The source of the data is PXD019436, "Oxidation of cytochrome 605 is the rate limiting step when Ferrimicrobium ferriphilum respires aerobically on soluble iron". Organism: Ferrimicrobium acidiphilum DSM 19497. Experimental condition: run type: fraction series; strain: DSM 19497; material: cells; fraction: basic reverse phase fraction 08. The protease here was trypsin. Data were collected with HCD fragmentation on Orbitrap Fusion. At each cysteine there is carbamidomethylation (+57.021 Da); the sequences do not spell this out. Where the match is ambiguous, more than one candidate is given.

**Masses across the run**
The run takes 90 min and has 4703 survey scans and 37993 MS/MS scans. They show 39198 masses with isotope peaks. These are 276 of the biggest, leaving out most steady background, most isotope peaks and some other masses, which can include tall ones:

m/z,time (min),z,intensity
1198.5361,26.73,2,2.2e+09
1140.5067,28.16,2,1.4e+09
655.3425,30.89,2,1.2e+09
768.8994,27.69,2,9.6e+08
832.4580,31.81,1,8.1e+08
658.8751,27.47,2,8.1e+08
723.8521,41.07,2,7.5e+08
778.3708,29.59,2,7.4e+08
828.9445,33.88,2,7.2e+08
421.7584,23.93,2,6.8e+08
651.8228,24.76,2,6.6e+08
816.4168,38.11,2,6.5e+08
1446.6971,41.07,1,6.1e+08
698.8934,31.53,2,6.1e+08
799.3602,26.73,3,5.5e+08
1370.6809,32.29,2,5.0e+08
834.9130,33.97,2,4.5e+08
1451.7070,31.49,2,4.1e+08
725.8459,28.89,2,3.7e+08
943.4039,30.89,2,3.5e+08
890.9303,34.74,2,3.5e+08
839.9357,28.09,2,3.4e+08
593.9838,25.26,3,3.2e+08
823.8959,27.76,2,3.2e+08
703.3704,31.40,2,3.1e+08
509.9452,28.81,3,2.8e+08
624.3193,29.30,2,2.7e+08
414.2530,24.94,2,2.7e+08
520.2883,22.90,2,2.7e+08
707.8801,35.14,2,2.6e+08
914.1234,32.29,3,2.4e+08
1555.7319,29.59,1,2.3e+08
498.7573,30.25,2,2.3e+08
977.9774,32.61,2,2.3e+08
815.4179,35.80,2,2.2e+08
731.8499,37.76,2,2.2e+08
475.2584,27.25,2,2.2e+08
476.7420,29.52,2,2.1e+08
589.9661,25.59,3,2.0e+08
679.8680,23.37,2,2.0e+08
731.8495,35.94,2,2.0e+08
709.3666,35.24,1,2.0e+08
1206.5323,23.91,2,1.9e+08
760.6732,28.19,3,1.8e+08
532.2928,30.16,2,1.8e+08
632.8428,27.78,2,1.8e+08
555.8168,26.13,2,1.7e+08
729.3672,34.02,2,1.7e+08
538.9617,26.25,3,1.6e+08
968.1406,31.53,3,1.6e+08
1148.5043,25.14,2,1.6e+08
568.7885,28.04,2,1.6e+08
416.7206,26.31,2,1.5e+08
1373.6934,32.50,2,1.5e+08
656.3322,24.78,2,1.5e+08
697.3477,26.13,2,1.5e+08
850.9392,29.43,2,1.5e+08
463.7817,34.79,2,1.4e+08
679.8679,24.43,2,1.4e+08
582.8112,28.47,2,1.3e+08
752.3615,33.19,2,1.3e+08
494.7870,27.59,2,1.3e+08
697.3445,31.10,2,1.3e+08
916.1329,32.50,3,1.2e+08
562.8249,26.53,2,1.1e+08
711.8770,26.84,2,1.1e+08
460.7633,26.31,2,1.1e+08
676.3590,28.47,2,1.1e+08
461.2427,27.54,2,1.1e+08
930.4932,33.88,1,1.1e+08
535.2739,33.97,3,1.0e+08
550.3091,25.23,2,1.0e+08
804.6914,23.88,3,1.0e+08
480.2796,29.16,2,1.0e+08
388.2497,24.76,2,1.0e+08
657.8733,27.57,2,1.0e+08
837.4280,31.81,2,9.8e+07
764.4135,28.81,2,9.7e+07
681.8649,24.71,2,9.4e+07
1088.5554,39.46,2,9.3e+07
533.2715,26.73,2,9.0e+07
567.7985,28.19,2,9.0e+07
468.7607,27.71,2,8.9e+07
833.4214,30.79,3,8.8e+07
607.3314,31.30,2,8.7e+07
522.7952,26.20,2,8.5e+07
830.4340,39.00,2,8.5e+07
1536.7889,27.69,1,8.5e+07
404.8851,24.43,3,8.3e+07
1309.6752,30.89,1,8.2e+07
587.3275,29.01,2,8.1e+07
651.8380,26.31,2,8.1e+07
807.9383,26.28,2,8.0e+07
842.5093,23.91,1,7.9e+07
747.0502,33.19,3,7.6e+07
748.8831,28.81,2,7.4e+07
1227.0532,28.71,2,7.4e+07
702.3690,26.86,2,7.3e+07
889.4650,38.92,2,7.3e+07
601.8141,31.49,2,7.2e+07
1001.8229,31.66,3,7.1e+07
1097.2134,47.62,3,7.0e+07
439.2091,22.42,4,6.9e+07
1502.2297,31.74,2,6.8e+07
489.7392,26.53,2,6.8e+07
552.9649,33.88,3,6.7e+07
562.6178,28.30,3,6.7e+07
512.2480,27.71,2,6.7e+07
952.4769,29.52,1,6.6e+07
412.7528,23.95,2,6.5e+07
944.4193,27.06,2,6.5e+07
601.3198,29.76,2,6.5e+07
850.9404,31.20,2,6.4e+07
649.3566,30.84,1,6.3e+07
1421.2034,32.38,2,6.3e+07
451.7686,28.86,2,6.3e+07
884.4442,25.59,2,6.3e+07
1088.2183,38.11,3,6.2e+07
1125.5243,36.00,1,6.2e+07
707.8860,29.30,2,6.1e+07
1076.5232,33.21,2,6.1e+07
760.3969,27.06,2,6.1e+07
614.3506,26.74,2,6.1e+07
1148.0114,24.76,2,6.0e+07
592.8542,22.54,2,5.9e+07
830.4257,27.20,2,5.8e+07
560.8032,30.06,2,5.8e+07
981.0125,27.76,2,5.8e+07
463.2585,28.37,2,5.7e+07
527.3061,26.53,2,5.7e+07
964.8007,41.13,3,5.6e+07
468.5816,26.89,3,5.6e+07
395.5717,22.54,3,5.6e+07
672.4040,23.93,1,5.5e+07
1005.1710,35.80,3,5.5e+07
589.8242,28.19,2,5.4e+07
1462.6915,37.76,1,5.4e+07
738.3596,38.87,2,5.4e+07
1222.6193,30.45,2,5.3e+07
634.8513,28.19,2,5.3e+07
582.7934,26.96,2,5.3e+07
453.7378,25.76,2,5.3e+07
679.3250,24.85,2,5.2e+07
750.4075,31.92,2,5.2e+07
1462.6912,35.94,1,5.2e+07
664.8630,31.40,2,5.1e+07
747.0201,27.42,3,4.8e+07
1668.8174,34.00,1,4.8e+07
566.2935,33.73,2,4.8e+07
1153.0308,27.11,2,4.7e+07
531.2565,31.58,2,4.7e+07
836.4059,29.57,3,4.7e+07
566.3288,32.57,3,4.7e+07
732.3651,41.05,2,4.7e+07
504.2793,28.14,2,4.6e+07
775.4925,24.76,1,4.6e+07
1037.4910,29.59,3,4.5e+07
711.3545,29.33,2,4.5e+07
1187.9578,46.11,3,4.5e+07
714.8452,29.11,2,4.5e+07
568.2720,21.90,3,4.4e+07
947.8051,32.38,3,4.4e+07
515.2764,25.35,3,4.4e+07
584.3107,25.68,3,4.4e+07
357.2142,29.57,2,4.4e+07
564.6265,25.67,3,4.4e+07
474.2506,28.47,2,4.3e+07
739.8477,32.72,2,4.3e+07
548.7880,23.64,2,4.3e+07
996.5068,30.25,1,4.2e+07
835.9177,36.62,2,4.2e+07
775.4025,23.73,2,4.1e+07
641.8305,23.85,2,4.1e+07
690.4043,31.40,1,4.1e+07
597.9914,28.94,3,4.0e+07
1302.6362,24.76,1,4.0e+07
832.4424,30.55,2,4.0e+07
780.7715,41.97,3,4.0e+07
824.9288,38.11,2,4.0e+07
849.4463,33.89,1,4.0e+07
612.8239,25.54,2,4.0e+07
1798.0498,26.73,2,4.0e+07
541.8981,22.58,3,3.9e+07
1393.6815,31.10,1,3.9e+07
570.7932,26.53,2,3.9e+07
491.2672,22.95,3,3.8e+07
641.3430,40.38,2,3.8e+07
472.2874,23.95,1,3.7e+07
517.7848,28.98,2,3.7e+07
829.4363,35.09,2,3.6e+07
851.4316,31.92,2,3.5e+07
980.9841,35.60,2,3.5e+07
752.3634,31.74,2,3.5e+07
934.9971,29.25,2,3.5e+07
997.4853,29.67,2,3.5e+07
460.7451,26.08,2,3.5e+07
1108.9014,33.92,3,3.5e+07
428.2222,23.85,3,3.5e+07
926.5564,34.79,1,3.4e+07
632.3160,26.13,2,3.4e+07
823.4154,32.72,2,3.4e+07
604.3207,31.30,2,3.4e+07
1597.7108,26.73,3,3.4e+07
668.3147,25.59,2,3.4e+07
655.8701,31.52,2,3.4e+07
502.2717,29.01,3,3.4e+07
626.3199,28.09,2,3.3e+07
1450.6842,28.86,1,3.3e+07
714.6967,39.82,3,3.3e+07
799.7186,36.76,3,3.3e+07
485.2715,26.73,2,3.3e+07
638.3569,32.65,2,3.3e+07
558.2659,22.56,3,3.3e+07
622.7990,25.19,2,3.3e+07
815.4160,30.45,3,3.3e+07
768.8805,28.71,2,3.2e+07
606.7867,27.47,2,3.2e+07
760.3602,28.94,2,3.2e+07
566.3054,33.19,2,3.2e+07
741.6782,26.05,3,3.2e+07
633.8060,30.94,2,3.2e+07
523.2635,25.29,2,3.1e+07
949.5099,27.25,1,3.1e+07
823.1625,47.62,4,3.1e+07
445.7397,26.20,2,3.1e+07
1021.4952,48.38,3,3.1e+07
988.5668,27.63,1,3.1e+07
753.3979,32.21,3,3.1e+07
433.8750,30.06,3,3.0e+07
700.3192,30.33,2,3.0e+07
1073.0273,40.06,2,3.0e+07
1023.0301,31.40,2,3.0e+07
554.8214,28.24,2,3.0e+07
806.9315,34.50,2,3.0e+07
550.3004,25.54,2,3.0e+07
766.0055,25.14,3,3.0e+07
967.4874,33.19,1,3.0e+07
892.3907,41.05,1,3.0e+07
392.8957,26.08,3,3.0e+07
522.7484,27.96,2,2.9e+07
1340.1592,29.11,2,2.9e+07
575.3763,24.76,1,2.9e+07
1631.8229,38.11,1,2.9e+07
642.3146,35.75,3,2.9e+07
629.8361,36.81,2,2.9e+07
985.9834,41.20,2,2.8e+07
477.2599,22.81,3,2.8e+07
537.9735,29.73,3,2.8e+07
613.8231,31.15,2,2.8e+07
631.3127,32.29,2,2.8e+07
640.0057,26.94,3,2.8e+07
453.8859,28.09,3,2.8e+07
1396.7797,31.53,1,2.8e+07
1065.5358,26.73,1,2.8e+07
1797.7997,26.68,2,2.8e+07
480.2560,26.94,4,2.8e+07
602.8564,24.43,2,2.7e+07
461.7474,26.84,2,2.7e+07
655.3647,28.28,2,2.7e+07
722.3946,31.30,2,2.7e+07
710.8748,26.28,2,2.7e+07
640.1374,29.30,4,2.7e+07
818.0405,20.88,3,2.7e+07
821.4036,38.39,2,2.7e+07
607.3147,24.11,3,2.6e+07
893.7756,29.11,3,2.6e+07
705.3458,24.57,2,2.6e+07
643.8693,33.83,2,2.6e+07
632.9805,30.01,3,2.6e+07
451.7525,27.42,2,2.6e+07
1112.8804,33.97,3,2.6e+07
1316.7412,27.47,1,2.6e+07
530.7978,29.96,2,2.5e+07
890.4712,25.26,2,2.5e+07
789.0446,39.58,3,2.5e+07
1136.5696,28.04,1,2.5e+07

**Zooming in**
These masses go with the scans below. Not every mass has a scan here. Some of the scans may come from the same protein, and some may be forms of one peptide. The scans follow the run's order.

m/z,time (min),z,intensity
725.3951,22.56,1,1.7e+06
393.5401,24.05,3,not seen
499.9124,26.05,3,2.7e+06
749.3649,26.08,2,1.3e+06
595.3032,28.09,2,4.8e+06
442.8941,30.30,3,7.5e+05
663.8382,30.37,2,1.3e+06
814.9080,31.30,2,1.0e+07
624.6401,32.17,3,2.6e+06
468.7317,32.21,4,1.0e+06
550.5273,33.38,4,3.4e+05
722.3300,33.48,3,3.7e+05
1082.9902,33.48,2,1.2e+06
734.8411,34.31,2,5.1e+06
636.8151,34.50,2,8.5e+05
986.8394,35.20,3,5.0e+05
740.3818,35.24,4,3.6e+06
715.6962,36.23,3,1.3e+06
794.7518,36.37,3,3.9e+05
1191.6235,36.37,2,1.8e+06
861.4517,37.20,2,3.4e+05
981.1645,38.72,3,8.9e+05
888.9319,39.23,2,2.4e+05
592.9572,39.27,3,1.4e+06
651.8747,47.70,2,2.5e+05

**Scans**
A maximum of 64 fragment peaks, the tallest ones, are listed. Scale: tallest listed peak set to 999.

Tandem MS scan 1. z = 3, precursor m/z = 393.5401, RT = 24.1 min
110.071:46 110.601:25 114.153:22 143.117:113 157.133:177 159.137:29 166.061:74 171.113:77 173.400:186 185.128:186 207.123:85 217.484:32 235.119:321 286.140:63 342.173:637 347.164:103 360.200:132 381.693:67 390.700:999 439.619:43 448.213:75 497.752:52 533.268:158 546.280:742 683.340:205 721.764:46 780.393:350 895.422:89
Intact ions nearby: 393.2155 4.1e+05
Peptide candidates:
1. IAVDPHWQGR - 99%
Source protein: Mycothiol acetyltransferase (mshD5, A0A0D8FW23)
Fragment matches:
- y(3), 360.200
- y(4), 546.280
- y(5), 683.340
- y(5)(2+), 342.173
- y(6), 780.393
- y(6)(2+), 390.700
- y(7), 895.422
- y(7)(2+), 448.213
- y(8)(2+), 497.752
- y(9)(2+), 533.268
- b(2), 185.128
- a(2), 157.133
- internal AV-CO, 143.117
- internal AV, 171.113
- internal PH-CO, 207.123
- internal PH, 235.119
- internal AVD, 286.140
- imm(H), 110.071

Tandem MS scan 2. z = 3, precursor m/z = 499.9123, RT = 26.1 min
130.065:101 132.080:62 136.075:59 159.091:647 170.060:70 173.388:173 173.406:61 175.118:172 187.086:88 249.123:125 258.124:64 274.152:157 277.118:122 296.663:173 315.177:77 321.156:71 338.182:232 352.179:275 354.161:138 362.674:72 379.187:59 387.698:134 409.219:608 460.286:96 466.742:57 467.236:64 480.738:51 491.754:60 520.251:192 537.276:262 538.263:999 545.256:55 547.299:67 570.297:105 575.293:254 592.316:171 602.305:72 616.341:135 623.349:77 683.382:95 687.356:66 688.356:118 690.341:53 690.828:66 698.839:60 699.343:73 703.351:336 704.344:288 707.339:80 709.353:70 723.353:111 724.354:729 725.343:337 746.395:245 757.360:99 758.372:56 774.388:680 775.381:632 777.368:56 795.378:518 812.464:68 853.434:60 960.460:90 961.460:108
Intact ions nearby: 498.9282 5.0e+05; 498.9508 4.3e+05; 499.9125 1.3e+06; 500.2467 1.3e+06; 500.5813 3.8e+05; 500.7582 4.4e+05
Peptide candidates:
1. TGRPYQAWQ[Deamidated]AYR - 98%
Source protein: SPBc2 prophage-derived glycosyltransferase SunS (sunS1, A0A0D8FWE2)
Fragment matches:
- y(1), 175.118
- y(2), 338.182
- y(3), 409.219
- y(4), 538.263
- y(5)(2+), 362.674
- y(6), 795.378
- y(11)(2+), 698.839
- b(3), 315.177
- b(5), 575.293
- b(6), 703.351
- b(6)(2+), 352.179
- b(7), 774.388
- b(7)(2+), 387.698
- b(8), 960.460
- b(8)(2+), 480.738
- b(9)(2+), 545.256
- y(2)-NH3, 321.156
- y(4)-H2O, 520.251
- y(5)-NH3(2+), 354.161
- b(7)-NH3, 757.360
- b(7)-NH3(2+), 379.187
- a(5), 547.299
- a(7), 746.395
- internal AW, 258.124
- imm(Y), 136.075
- imm(W), 159.091
- y(11)(2+) M+1, 699.343
- b(8) M+1, 961.460

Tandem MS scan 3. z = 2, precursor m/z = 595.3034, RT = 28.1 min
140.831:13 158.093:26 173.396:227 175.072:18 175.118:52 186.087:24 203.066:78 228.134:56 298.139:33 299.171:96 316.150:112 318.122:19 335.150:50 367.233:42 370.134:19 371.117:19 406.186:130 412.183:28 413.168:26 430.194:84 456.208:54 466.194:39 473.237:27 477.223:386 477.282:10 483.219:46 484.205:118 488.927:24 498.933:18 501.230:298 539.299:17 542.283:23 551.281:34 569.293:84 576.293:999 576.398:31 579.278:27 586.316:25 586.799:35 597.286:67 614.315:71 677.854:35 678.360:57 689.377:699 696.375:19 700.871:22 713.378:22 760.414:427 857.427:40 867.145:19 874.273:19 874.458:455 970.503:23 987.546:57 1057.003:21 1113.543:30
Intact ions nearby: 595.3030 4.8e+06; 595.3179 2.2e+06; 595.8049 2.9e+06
Peptide candidates:
1. SDLNAIVAACR - 99%
Source protein: Acetophenone carboxylase delta subunit (apc4, A0A0D8FXP2)
Fragment matches:
- y(1), 175.118
- y(2), 335.150
- y(3), 406.186
- y(4), 477.223
- y(5), 576.293
- y(6), 689.377
- y(7), 760.414
- y(8), 874.458
- y(9), 987.546
- b(2), 203.066
- b(3), 316.150
- b(4), 430.194
- b(5), 501.230
- b(6), 614.315
- b(7), 713.378
- y(1)-NH3, 158.093
- y(2)-NH3, 318.122
- y(8)-NH3, 857.427
- b(3)-H2O, 298.139
- b(4)-H2O, 412.183
- b(4)-NH3, 413.168
- b(5)-H2O, 483.219
- b(5)-NH3, 484.205
- b(6)-NH3, 597.286
- a(2), 175.072
- a(5), 473.237
- a(6), 586.316
- internal NA, 186.087
- internal LN, 228.134
- internal LNA, 299.171

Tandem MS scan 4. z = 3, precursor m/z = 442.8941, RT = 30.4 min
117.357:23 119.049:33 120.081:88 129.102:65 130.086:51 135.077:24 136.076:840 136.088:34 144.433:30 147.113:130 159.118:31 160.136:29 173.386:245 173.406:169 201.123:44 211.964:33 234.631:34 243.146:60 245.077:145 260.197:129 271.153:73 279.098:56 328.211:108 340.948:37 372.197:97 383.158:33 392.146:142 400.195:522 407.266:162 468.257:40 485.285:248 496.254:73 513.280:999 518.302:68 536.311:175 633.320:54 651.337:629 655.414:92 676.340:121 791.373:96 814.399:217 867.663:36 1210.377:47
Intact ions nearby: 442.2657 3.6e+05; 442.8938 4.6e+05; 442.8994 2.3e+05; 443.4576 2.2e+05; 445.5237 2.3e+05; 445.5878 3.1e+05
Peptide candidates:
1. NRELYDEFLK - 99%
Source protein: HTH-type transcriptional repressor KstR2 (kstR21, A0A0D8FVG8)
Fragment matches:
- y(1), 147.113
- y(2), 260.197
- y(3), 407.266
- y(4), 536.311
- y(5), 651.337
- y(6), 814.399
- b(2), 271.153
- b(3), 400.195
- b(4), 513.280
- b(5), 676.340
- b(6), 791.373
- y(1)-H2O, 129.102
- y(1)-NH3, 130.086
- y(4)-H2O, 518.302
- y(5)-H2O, 633.320
- b(4)-NH3, 496.254
- a(3), 372.197
- a(4), 485.285
- internal DE, 245.077
- internal YD, 279.098
- internal DEF, 392.146
- imm(F), 120.081
- imm(Y), 136.076

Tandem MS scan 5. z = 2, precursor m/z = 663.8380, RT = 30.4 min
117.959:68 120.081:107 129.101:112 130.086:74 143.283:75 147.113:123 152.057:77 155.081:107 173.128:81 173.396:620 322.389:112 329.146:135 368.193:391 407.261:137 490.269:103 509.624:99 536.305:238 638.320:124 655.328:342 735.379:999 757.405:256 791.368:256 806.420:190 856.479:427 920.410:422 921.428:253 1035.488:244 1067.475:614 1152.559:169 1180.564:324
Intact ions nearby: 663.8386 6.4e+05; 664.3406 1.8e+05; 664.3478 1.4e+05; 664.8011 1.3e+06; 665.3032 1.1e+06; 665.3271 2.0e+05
Same neutral mass as scan 4, in a different charge state and at about the same time. Recurring here: that scan's b(6), y(1), y(3) and y(4).
Peptide candidates:
1. NRELYDEFLK - 90%
Source protein: HTH-type transcriptional repressor KstR2 (kstR21, A0A0D8FVG8)
Fragment matches:
- y(1), 147.113
- y(3), 407.261
- y(4), 536.305
- b(6), 791.368
- b(7), 920.410
- b(8), 1067.475
- b(9), 1180.564
- y(1)-H2O, 129.101
- y(1)-NH3, 130.086
- prec-NH3(2+), 655.328
- imm(F), 120.081
Probably mixed in: SLDKEAIVVNDAPGFATSR, charge 3, m/z 664.01; its peaks: y(7) 735.379, b(7) 757.405, y(8) 806.420, b(8) 856.479, y(10) 1035.488

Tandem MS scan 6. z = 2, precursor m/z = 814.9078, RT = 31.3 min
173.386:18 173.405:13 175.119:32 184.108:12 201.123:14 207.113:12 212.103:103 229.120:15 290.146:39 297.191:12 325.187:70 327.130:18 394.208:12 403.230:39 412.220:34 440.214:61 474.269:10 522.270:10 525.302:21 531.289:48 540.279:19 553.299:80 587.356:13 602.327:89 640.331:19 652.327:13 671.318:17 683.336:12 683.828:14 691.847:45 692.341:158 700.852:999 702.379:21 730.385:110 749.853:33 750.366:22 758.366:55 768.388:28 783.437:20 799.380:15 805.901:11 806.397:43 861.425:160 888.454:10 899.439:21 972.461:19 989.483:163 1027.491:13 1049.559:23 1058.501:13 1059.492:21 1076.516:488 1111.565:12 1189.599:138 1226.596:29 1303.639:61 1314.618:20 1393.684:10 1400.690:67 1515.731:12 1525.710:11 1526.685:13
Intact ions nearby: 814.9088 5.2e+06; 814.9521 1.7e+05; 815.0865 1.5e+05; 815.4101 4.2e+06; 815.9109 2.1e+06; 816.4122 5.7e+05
Peptide candidates:
1. IDPNLSQMQAQIDR - 99%
Source protein: SPBc2 prophage-derived glycosyltransferase SunS (sunS1, A0A0D8FWE2)
Fragment matches:
- y(1), 175.119
- y(2), 290.146
- y(3), 403.230
- y(4), 531.289
- y(5), 602.327
- y(6), 730.385
- y(7), 861.425
- y(8), 989.483
- y(9), 1076.516
- y(10), 1189.599
- y(11), 1303.639
- y(11)(2+), 652.327
- y(12), 1400.690
- y(12)(2+), 700.852
- y(13), 1515.731
- y(13)(2+), 758.366
- b(2), 229.120
- b(4), 440.214
- b(5), 553.299
- b(6), 640.331
- b(7), 768.388
- b(9), 1027.491
- y(8)-NH3, 972.461
- y(9)-H2O, 1058.501
- y(9)-NH3, 1059.492
- y(12)-H2O(2+), 691.847
- y(12)-NH3(2+), 692.341
- y(13)-NH3(2+), 749.853
- a(2), 201.123
- a(4), 412.220
- a(5), 525.302
- prec-H2O(2+), 805.901
- prec-NH3(2+), 806.397
- internal PN-CO, 184.108
- internal PN, 212.103
- internal PNL, 325.187
- internal DPN, 327.130
- internal PNLSQ, 540.279
- internal PNLSQM, 671.318

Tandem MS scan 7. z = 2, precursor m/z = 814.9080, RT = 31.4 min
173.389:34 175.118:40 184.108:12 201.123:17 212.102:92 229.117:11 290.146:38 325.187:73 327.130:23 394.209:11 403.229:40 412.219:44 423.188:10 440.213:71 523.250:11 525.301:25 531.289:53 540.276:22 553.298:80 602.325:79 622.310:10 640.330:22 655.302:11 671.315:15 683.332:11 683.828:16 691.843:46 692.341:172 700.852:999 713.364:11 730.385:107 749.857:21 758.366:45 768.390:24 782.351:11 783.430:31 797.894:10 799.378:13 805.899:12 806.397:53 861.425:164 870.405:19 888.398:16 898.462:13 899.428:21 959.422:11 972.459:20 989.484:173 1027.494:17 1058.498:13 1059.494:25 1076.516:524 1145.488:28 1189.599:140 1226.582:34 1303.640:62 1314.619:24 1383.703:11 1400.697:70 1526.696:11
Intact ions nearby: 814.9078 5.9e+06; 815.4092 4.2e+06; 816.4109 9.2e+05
The same precursor as scan 6 and at about the same time. Recurring here: that scan's y(7), y(8), y(9), y(10), y(11), y(12), y(12)(2+) and y(13)(2+).
Peptide candidates:
1. IDPNLSQMQAQIDR - 99%
Source protein: SPBc2 prophage-derived glycosyltransferase SunS (sunS1, A0A0D8FWE2)
Fragment matches:
- y(1), 175.118
- y(2), 290.146
- y(3), 403.229
- y(4), 531.289
- y(5), 602.325
- y(6), 730.385
- y(7), 861.425
- y(8), 989.484
- y(9), 1076.516
- y(10), 1189.599
- y(11), 1303.640
- y(12), 1400.697
- y(12)(2+), 700.852
- y(13)(2+), 758.366
- b(2), 229.117
- b(4), 440.213
- b(5), 553.298
- b(6), 640.330
- b(7), 768.390
- b(8), 899.428
- b(9), 1027.494
- b(11), 1226.582
- y(6)-NH3, 713.364
- y(8)-NH3, 972.459
- y(9)-H2O, 1058.498
- y(9)-NH3, 1059.494
- y(12)-H2O(2+), 691.843
- y(12)-NH3(2+), 692.341
- y(13)-NH3(2+), 749.857
- b(4)-NH3, 423.188
- a(2), 201.123
- a(4), 412.219
- a(5), 525.301
- prec-H2O(2+), 805.899
- prec-NH3(2+), 806.397
- internal PN-CO, 184.108
- internal PN, 212.102
- internal PNL, 325.187
- internal DPN, 327.130
- internal PNLSQ, 540.276
- internal PNLSQM, 671.315

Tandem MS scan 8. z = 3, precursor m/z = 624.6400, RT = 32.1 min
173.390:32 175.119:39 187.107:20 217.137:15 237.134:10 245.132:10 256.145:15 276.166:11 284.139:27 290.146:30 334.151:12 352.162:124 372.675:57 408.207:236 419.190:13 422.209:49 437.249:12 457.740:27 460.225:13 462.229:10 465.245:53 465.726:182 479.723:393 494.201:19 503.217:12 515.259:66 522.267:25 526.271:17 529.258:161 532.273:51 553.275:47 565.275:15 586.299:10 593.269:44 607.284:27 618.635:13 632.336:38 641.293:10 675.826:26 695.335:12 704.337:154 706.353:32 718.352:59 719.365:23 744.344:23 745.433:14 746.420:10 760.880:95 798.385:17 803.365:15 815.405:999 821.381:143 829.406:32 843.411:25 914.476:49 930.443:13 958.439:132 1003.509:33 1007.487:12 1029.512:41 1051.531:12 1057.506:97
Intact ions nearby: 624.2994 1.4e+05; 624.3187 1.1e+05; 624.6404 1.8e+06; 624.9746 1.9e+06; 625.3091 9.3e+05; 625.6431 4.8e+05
Peptide candidates:
1. DVHIGPSDHVPWLEDR - 99%
Source protein: Inositol-3-phosphate synthase (ino1, A0A0D8FT57)
Fragment matches:
- y(1), 175.119
- y(2), 290.146
- y(3), 419.190
- y(4), 532.273
- y(5), 718.352
- y(6), 815.405
- y(6)(2+), 408.207
- y(7), 914.476
- y(7)(2+), 457.740
- y(8), 1051.531
- y(8)(2+), 526.271
- y(11)(2+), 675.826
- y(12)(2+), 704.337
- y(13)(2+), 760.880
- y(14)(2+), 829.406
- y(14)(3+), 553.275
- y(15)(3+), 586.299
- b(3), 352.162
- b(4), 465.245
- b(5), 522.267
- b(7), 706.353
- b(8), 821.381
- b(9), 958.439
- b(9)(2+), 479.723
- b(10), 1057.506
- b(10)(2+), 529.258
- y(6)-NH3, 798.385
- y(12)-H2O(2+), 695.335
- b(3)-H2O, 334.151
- b(8)-H2O, 803.365
- a(2), 187.107
- a(4), 437.249
- a(9), 930.443
- a(10), 1029.512
- prec-H2O(3+), 618.635
- internal VH, 237.134
- internal PW-CO, 256.145
- internal PW, 284.139
- internal PWLED, 641.293

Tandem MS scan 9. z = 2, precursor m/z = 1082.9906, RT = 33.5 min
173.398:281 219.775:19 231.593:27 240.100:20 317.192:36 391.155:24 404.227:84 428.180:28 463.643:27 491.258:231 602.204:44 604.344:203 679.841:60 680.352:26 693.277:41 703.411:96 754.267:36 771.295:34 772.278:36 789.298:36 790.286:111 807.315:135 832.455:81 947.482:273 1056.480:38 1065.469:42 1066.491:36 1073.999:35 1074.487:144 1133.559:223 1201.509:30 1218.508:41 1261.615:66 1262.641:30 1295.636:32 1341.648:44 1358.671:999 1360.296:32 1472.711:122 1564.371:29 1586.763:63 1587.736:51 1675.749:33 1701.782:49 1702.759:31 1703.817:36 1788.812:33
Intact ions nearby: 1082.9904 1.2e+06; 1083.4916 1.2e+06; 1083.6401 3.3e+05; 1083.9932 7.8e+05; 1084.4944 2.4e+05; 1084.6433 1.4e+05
Peptide candidates:
1. STTSSDNNPQWDEVLSSAAR - 99%
Source protein: Uncharacterized protein (FEAC_29840, A0A0D8FSS4)
Fragment matches:
- y(3), 317.192
- y(4), 404.227
- y(5), 491.258
- y(6), 604.344
- y(7), 703.411
- y(8), 832.455
- y(9), 947.482
- y(10), 1133.559
- y(11), 1261.615
- y(12), 1358.671
- y(12)(2+), 679.841
- y(13), 1472.711
- y(14), 1586.763
- y(15), 1701.782
- y(16), 1788.812
- b(7), 693.277
- b(8), 807.315
- b(11), 1218.508
- y(12)-NH3, 1341.648
- b(8)-H2O, 789.298
- b(8)-NH3, 790.286
- prec-H2O(2+), 1073.999
- prec-NH3(2+), 1074.487

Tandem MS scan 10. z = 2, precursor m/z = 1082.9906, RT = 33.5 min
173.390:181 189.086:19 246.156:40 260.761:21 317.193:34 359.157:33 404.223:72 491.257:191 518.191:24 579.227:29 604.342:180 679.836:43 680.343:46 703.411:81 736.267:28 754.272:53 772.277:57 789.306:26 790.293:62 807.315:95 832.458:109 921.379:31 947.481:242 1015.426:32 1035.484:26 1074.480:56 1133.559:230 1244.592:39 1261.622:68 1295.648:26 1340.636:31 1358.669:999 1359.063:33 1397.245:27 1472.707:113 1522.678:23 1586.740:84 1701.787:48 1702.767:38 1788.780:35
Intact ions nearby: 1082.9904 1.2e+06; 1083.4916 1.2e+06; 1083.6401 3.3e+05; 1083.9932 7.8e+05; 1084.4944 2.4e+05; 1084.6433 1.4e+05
The same precursor as scan 9 and at about the same time. Shared peaks include that scan's y(9), y(10), y(11), y(12), y(12)(2+), y(13), y(14) and y(15).
Peptide candidates:
1. STTSSDNNPQWDEVLSSAAR - 99%
Source protein: Uncharacterized protein (FEAC_29840, A0A0D8FSS4)
Fragment matches:
- y(2), 246.156
- y(3), 317.193
- y(4), 404.223
- y(5), 491.257
- y(6), 604.342
- y(7), 703.411
- y(8), 832.458
- y(9), 947.481
- y(10), 1133.559
- y(11), 1261.622
- y(12), 1358.669
- y(12)(2+), 679.836
- y(13), 1472.707
- y(14), 1586.740
- y(15), 1701.787
- b(2), 189.086
- b(6), 579.227
- b(8), 807.315
- y(11)-NH3, 1244.592
- b(4)-H2O, 359.157
- b(8)-H2O, 789.306
- b(8)-NH3, 790.293
- prec-NH3(2+), 1074.480
- y(12)(2+) M+1, 680.343

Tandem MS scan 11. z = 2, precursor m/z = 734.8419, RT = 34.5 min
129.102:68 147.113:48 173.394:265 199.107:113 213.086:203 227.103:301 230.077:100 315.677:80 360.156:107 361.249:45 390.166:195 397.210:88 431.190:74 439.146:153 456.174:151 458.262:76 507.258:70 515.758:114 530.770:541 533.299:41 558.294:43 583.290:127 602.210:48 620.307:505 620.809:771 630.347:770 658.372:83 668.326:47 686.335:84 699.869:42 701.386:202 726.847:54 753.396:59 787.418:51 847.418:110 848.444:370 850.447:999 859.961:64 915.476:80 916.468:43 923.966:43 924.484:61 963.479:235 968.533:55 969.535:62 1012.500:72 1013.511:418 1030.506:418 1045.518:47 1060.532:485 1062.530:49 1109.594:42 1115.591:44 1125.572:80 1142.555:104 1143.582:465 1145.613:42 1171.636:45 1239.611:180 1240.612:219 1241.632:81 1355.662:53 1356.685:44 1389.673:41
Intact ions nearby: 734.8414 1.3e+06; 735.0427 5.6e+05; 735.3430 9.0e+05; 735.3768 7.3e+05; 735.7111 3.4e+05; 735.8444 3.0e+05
Peptide candidates:
1. DNPEYPGLWYSK - 99%
Source protein: SPBc2 prophage-derived glycosyltransferase SunS (sunS1, A0A0D8FWE2)
Fragment matches:
- y(1), 147.113
- y(3), 397.210
- y(4), 583.290
- y(6), 753.396
- y(7), 850.447
- y(8), 1013.511
- y(8)(2+), 507.258
- y(9), 1142.555
- y(10), 1239.611
- y(10)(2+), 620.307
- b(2), 230.077
- b(4), 456.174
- y(1)-H2O, 129.102
- y(11)-H2O(2+), 668.326
- b(4)-NH3, 439.146
- b(5)-NH3, 602.210
- internal PEY, 390.166
- y(10)(2+) M+1, 620.809
- y(10) M+1, 1240.612

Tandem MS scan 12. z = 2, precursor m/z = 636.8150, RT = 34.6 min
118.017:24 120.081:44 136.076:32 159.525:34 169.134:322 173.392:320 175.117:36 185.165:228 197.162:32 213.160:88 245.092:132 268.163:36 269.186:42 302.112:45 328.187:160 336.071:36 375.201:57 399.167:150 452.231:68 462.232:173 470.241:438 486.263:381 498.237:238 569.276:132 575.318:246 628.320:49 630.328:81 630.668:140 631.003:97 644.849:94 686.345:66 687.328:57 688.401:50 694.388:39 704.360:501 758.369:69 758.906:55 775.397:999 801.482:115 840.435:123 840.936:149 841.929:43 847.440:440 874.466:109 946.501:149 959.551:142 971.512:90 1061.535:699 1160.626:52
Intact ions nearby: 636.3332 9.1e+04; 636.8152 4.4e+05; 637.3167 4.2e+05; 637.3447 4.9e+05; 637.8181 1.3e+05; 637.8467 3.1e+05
Peptide candidates:
1. FN[Ammonia-loss]GPVAELSNNK - 75%
Source protein: High-affinity branched-chain amino acid transport ATP-binding protein LivF (livF4, A0A0D8FT04), if the peptide is right
Fragment matches:
- y(3), 375.201
- y(4), 462.232
- y(5), 575.318
- y(6), 704.360
- y(7), 775.397
- y(8), 874.466
- y(9), 971.512
- y(9)(2+), 486.263
- b(2), 245.092
- b(3), 302.112
- b(4), 399.167
- b(5), 498.237
- b(6), 569.276
- y(6)-H2O, 686.345
- y(6)-NH3, 687.328
- y(7)-NH3, 758.369
- a(5), 470.241
- imm(F), 120.081

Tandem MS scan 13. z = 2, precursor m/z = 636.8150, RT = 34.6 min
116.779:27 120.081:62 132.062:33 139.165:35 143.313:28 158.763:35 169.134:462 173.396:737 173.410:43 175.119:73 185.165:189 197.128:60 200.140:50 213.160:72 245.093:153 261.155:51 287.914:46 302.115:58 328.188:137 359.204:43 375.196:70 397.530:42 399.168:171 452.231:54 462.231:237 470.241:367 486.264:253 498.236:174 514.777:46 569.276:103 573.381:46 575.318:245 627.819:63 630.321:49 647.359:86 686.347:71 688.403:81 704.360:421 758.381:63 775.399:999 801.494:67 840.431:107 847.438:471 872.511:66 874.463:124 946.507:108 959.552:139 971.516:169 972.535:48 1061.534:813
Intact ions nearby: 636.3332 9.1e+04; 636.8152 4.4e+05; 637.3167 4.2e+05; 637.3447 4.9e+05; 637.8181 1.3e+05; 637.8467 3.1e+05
Peptide candidates:
1. FN[Ammonia-loss]GPVAELSNNK - 75%
Source protein: High-affinity branched-chain amino acid transport ATP-binding protein LivF (livF4, A0A0D8FT04), if the peptide is right
Fragment matches:
- y(2), 261.155
- y(3), 375.196
- y(4), 462.231
- y(5), 575.318
- y(6), 704.360
- y(7), 775.399
- y(8), 874.463
- y(9), 971.516
- y(9)(2+), 486.264
- y(10)(2+), 514.777
- b(2), 245.093
- b(3), 302.115
- b(4), 399.168
- b(5), 498.236
- b(6), 569.276
- y(6)-H2O, 686.347
- y(7)-NH3, 758.381
- a(5), 470.241
- prec-H2O(2+), 627.819
- internal PV-CO, 169.134
- internal PV, 197.128
- imm(F), 120.081

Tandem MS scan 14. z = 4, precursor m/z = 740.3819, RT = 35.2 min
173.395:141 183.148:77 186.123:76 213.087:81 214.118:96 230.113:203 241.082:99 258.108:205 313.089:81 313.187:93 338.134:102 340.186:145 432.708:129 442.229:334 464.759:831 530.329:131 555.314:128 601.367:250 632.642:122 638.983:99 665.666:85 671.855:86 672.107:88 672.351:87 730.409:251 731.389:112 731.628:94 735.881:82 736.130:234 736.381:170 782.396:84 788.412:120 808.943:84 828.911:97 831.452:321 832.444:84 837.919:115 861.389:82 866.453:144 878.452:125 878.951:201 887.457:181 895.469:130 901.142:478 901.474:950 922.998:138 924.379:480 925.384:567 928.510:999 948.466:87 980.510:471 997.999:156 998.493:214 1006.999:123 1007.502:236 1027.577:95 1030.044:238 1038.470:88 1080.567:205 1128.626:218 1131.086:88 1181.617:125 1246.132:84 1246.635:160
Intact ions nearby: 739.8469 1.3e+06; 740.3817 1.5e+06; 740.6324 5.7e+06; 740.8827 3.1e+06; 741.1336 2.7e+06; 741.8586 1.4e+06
Peptide candidates:
1. QEPLETTTVDIDTHHITVPTEAEILR - 99%
Source protein: Uncharacterized protein (FEAC_29840, A0A0D8FSS4)
Fragment matches:
- y(4), 530.329
- y(5), 601.367
- y(6), 730.409
- y(7), 831.452
- y(8), 928.510
- y(8)(2+), 464.759
- y(9), 1027.577
- y(10), 1128.626
- y(14)(2+), 808.943
- y(15)(2+), 866.453
- y(16)(2+), 922.998
- y(17)(2+), 980.510
- y(18)(2+), 1030.044
- y(19)(2+), 1080.567
- y(20)(2+), 1131.086
- y(21)(2+), 1181.617
- y(22)(2+), 1246.132
- y(24)(3+), 901.142
- b(2), 258.108
- b(2)-NH3, 241.082
- b(3)-NH3, 338.134
- b(18)-H2O(2+), 1006.999
- a(2), 230.113
- prec-H2O(4+), 735.881
- prec-NH3(4+), 736.130
- internal EPL, 340.186
- prec-NH3(4+) M+1, 736.381
- y(24)(3+) M+1, 901.474
- b(18)-H2O(2+) M+1, 1007.502
- y(22)(2+) M+1, 1246.635

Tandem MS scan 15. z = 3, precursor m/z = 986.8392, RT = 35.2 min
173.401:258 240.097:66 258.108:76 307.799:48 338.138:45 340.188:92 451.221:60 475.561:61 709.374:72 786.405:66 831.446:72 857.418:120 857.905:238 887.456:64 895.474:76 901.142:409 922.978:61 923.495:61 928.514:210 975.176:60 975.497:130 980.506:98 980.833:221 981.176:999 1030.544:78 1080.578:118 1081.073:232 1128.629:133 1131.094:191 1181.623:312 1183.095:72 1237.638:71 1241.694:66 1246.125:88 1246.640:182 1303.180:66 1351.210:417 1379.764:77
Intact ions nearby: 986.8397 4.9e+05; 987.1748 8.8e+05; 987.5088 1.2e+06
The same neutral mass as scan 14, at another charge and at about the same time. Shared peaks include that scan's y(8), y(10), y(17)(2+), y(19)(2+), y(20)(2+), y(21)(2+), y(22)(2+) and y(24)(3+).
Peptide candidates:
1. QEPLETTTVDIDTHHITVPTEAEILR - 90%
Source protein: Uncharacterized protein (FEAC_29840, A0A0D8FSS4)
Fragment matches:
- y(7), 831.446
- y(8), 928.514
- y(10), 1128.629
- y(11), 1241.694
- y(17)(2+), 980.506
- y(19)(2+), 1080.578
- y(20)(2+), 1131.094
- y(21)(2+), 1181.623
- y(22)(2+), 1246.125
- y(24)(2+), 1351.210
- y(24)(3+), 901.142
- b(2), 258.108
- y(22)-NH3(2+), 1237.638
- b(2)-H2O, 240.097
- b(3)-NH3, 338.138
- b(4)-NH3, 451.221
- prec-H2O(3+), 980.833
- prec-NH3(3+), 981.176
- internal EPL, 340.188
- y(19)(2+) M+1, 1081.073

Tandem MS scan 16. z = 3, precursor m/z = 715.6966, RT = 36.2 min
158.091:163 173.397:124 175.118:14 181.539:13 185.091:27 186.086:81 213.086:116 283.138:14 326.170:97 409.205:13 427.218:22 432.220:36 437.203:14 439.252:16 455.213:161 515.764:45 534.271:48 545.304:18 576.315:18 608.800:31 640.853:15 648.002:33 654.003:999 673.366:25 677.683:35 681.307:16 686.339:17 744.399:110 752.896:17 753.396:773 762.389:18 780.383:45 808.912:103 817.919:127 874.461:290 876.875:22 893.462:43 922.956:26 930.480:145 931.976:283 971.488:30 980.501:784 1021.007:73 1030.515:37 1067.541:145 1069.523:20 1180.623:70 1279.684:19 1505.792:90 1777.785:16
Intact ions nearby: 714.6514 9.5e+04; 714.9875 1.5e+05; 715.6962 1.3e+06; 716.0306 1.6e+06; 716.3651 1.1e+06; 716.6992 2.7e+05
Peptide candidates:
1. NAPDLEPEVIHWAQIQER - 99%
Source protein: Trehalose 6-phosphate phosphatase (otsB, A0A0D8FWF6)
Fragment matches:
- y(1), 175.118
- y(3), 432.220
- y(4), 545.304
- y(5), 673.366
- y(6), 744.399
- y(7), 930.480
- y(8), 1067.541
- y(8)(2+), 534.271
- y(9), 1180.623
- y(10), 1279.684
- y(12), 1505.792
- y(12)(2+), 753.396
- y(13)(2+), 817.919
- y(14)(2+), 874.461
- y(15)(2+), 931.976
- y(16)(2+), 980.501
- y(16)(3+), 654.003
- y(17)(3+), 677.683
- b(2), 186.086
- b(3), 283.138
- y(13)-H2O(2+), 808.912
- y(16)-H2O(2+), 971.488
- a(2), 158.091
- internal PD-CO, 185.091
- internal PD, 213.086
- internal PDL, 326.170
- internal PEVI, 439.252
- internal PDLE, 455.213
- internal PEVIH, 576.315
- internal PDLEPE, 681.307
- internal PEVIHW, 762.389

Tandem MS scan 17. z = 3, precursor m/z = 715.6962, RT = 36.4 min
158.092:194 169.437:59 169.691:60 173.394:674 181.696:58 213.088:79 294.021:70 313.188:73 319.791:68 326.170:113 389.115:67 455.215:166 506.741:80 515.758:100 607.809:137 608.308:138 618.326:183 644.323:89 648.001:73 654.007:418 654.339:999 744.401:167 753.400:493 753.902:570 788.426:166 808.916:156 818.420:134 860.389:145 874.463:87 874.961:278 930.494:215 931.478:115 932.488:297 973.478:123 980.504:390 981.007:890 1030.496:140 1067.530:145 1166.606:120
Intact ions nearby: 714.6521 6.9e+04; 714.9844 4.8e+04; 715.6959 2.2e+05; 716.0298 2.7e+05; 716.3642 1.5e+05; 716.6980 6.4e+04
The same precursor as scan 16 and at about the same time. Recurring here: that scan's y(6), y(7), y(8), y(12)(2+), y(14)(2+), y(16)(2+) and y(16)(3+).
Peptide candidates:
1. NAPDLEPEVIHWAQIQER - 90%
Source protein: Trehalose 6-phosphate phosphatase (otsB, A0A0D8FWF6)
Fragment matches:
- y(6), 744.401
- y(7), 930.494
- y(8), 1067.530
- y(12)(2+), 753.400
- y(14)(2+), 874.463
- y(16)(2+), 980.504
- y(16)(3+), 654.007
- b(11)(2+), 608.308
- y(13)-H2O(2+), 808.916
- a(2), 158.092
- internal AQI, 313.188
- internal PDL, 326.170
- internal PDLE, 455.215
- y(12)(2+) M+1, 753.902
- y(16)(2+) M+1, 981.007

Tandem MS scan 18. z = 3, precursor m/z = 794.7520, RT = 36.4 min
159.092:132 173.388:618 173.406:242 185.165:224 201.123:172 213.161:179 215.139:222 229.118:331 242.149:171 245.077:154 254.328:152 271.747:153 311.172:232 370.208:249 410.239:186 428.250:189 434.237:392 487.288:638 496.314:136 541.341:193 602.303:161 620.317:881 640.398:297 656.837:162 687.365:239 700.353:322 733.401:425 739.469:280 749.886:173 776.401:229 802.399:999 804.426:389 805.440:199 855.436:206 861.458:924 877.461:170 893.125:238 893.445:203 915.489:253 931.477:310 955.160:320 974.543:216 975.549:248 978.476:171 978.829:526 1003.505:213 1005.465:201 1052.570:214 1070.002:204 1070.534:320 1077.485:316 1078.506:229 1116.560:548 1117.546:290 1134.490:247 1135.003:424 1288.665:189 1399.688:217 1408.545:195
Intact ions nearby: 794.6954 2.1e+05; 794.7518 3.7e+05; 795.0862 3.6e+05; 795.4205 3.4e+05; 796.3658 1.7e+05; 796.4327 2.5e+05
Peptide candidates:
1. VLSAGLVVEDSPVNSIDEAPSGKV - 99%
Source protein: SPBc2 prophage-derived glycosyltransferase SunS (sunS1, A0A0D8FWE2)
Fragment matches:
- y(5), 487.288
- y(7), 687.365
- y(8), 802.399
- y(9), 915.489
- y(11), 1116.560
- y(13)(2+), 656.837
- y(14), 1399.688
- y(14)(2+), 700.353
- b(2), 213.161
- b(5), 428.250
- b(6), 541.341
- b(7), 640.398
- b(8), 739.469
- b(5)-H2O, 410.239
- b(11)-H2O, 1052.570
- a(2), 185.165
- internal AGL, 242.149
- internal PVN, 311.172
- internal PSGK, 370.208

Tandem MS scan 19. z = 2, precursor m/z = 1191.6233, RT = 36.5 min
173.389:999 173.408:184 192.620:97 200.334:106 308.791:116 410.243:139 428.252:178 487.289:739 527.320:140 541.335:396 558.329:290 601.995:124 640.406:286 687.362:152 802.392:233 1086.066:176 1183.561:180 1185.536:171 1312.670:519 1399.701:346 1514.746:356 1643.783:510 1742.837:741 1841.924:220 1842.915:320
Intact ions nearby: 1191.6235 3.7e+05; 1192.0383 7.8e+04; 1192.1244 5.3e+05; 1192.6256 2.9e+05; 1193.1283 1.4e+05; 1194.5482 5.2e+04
The same neutral mass as scan 18, in a different charge state and at about the same time. The peaks in common include scan 18's b(5), b(6), b(7), y(5), y(7), y(8) and y(14).
Peptide candidates:
1. VLSAGLVVEDSPVNSIDEAPSGKV - 90%
Source protein: SPBc2 prophage-derived glycosyltransferase SunS (sunS1, A0A0D8FWE2)
Fragment matches:
- y(5), 487.289
- y(6), 558.329
- y(7), 687.362
- y(8), 802.392
- y(13), 1312.670
- y(14), 1399.701
- y(15), 1514.746
- y(16), 1643.783
- y(17), 1742.837
- y(18), 1841.924
- b(5), 428.252
- b(6), 541.335
- b(7), 640.406
- b(5)-H2O, 410.243
- y(18) M+1, 1842.915

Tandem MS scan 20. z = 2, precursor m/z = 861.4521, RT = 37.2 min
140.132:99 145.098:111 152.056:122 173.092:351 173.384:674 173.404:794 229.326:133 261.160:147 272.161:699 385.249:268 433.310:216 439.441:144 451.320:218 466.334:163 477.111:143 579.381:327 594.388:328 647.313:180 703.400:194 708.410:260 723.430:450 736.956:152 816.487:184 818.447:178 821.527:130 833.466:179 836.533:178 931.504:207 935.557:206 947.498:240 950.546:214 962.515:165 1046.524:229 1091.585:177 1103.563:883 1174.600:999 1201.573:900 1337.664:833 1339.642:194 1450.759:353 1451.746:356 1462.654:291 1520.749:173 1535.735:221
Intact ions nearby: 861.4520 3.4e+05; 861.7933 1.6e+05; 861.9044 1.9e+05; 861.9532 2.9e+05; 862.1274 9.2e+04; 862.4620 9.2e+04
Peptide candidates:
1. TAVLYAGDDLGDISALK - 99%
Source protein: Trehalose 6-phosphate phosphatase (otsB, A0A0D8FWF6)
Fragment matches:
- y(7), 703.400
- y(8), 816.487
- y(9), 931.504
- y(11), 1103.563
- y(12), 1174.600
- y(13), 1337.664
- y(14), 1450.759
- b(2), 173.092
- b(3), 272.161
- b(4), 385.249
- a(2), 145.098

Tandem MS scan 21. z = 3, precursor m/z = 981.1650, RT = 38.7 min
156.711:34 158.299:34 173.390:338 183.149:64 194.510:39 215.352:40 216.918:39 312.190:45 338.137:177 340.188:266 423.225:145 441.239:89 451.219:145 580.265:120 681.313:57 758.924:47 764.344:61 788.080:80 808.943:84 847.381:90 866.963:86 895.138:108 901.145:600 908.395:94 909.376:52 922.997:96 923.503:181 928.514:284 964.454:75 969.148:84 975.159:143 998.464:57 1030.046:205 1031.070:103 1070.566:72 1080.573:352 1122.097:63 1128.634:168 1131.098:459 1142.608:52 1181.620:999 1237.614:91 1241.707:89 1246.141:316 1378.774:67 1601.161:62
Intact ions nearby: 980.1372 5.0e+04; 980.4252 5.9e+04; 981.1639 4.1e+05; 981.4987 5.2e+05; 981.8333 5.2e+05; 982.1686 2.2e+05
Compared with scan 15, this peptide measures about 17.02 Da lighter. The peaks in common include scan 15's y(8), y(10), y(11), y(19)(2+), y(20)(2+), y(21)(2+), y(22)(2+) and y(24)(3+).
Peptide candidates:
1. [Gln->pyro-Glu]-QEPLETTTVDIDTHHITVPTEAEILR - 90%
Source protein: Uncharacterized protein (FEAC_29840, A0A0D8FSS4)
Fragment matches:
- y(8), 928.514
- y(10), 1128.634
- y(11), 1241.707
- y(12), 1378.774
- y(14)(2+), 808.943
- y(16)(2+), 922.997
- y(18)(2+), 1030.046
- y(19)(2+), 1080.573
- y(20)(2+), 1131.098
- y(21)(2+), 1181.620
- y(22)(2+), 1246.141
- y(24)(3+), 901.145
- b(3), 338.137
- b(4), 451.219
- b(5), 580.265
- b(6), 681.313
- y(20)-H2O(2+), 1122.097
- y(22)-NH3(2+), 1237.614
- b(7)-H2O, 764.344
- b(9)-H2O, 964.454
- a(4), 423.225
- prec-H2O(3+), 975.159
- internal EPL, 340.188
- internal PLET, 441.239
- y(16)(2+) M+1, 923.503

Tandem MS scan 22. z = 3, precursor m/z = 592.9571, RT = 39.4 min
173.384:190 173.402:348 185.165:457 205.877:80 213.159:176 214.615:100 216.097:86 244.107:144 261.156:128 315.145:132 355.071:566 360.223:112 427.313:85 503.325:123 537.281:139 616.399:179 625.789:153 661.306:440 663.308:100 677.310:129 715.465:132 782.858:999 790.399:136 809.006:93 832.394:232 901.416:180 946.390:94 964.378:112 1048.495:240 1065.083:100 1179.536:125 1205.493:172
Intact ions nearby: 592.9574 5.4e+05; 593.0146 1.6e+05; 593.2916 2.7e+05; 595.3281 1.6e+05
Peptide candidates:
1. IVGWAAMFGHMTDVGGK - 99%
Source protein: Acetophenone carboxylase delta subunit (apc4, A0A0D8FXP2)
Fragment matches:
- y(3), 261.156
- y(4), 360.223
- y(9), 901.416
- y(10), 1048.495
- y(11), 1179.536
- y(12)(2+), 625.789
- y(13)(2+), 661.306
- y(15)(2+), 782.858
- y(16)(2+), 832.394
- b(2), 213.159
- a(2), 185.165
- internal GW, 244.107
- internal GWA, 315.145

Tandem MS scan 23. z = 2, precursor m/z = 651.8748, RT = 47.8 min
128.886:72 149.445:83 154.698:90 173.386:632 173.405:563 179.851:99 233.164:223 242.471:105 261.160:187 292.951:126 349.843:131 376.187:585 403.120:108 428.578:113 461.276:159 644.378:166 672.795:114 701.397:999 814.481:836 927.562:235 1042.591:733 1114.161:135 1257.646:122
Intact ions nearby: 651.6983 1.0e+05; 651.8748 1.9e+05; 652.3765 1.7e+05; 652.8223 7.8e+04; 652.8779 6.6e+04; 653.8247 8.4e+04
Peptide candidates:
1. IFDILGGLLGQ[Deamidated]R - 80%
Source protein: Acetophenone carboxylase delta subunit (apc4, A0A0D8FXP2), if the peptide is right
Fragment matches:
- y(6), 644.378
- y(7), 701.397
- y(8), 814.481
- y(9), 927.562
- y(10), 1042.591
- b(2), 261.160
- b(3), 376.187
- a(2), 233.164

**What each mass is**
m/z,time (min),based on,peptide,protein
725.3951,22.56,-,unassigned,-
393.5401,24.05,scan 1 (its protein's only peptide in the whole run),IAVDPHWQGR,mshD5 (rests on one peptide)
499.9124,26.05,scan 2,TGRPYQAWQ[Deamidated]AYR,sunS1
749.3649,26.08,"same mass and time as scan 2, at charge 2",TGRPYQAWQ[Deamidated]AYR,sunS1
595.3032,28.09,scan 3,SDLNAIVAACR,apc4
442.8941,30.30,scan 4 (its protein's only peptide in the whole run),NRELYDEFLK,kstR21 (rests on one peptide)
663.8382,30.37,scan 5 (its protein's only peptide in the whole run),NRELYDEFLK,kstR21 (rests on one peptide)
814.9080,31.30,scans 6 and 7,IDPNLSQMQAQIDR,sunS1
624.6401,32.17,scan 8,DVHIGPSDHVPWLEDR,ino1
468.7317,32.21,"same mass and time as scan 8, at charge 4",DVHIGPSDHVPWLEDR,ino1
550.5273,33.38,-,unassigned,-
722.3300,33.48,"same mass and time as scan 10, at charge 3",STTSSDNNPQWDEVLSSAAR,Uncharacterized protein (A0A0D8FSS4)
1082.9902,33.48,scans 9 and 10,STTSSDNNPQWDEVLSSAAR,Uncharacterized protein (A0A0D8FSS4)
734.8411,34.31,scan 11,DNPEYPGLWYSK,sunS1
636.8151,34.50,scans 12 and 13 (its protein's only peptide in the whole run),FN[Ammonia-loss]GPVAELSNNK (uncertain),"livF4, if the peptide is right (rests on one peptide)"
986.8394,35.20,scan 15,QEPLETTTVDIDTHHITVPTEAEILR,Uncharacterized protein (A0A0D8FSS4)
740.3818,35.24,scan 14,QEPLETTTVDIDTHHITVPTEAEILR,Uncharacterized protein (A0A0D8FSS4)
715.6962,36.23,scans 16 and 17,NAPDLEPEVIHWAQIQER,otsB
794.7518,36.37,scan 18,VLSAGLVVEDSPVNSIDEAPSGKV,sunS1
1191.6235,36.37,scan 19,VLSAGLVVEDSPVNSIDEAPSGKV,sunS1
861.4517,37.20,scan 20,TAVLYAGDDLGDISALK,otsB
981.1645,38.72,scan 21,[Gln->pyro-Glu]-QEPLETTTVDIDTHHITVPTEAEILR,Uncharacterized protein (A0A0D8FSS4)
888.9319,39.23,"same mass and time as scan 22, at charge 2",IVGWAAMFGHMTDVGGK,apc4
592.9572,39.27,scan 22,IVGWAAMFGHMTDVGGK,apc4
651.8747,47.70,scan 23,IFDILGGLLGQ[Deamidated]R (uncertain),"apc4, if the peptide is right"

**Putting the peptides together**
- Scans 2, 6, 7, 11, 18 and 19: 4 peptides of SPBc2 prophage-derived glycosyltransferase SunS (sunS1, A0A0D8FWE2). These scans cover residues 50-61, 373-384, 455-468 and 475-498 of its 498 residues.
- Scans 3 and 22: 2 peptides of Acetophenone carboxylase delta subunit (apc4, A0A0D8FXP2). These scans cover residues 122-138 and 188-198 of its 619 residues. Scan 23 may belong here too.
- Scans 9, 10, 14, 15 and 21: 2 peptides of Uncharacterized protein (FEAC_29840, A0A0D8FSS4). These scans cover residues 2-21 and 101-126 of its 270 residues.
- Scans 16, 17 and 20: 2 peptides of Trehalose 6-phosphate phosphatase (otsB, A0A0D8FWF6). These scans cover residues 127-144 and 179-195 of its 248 residues.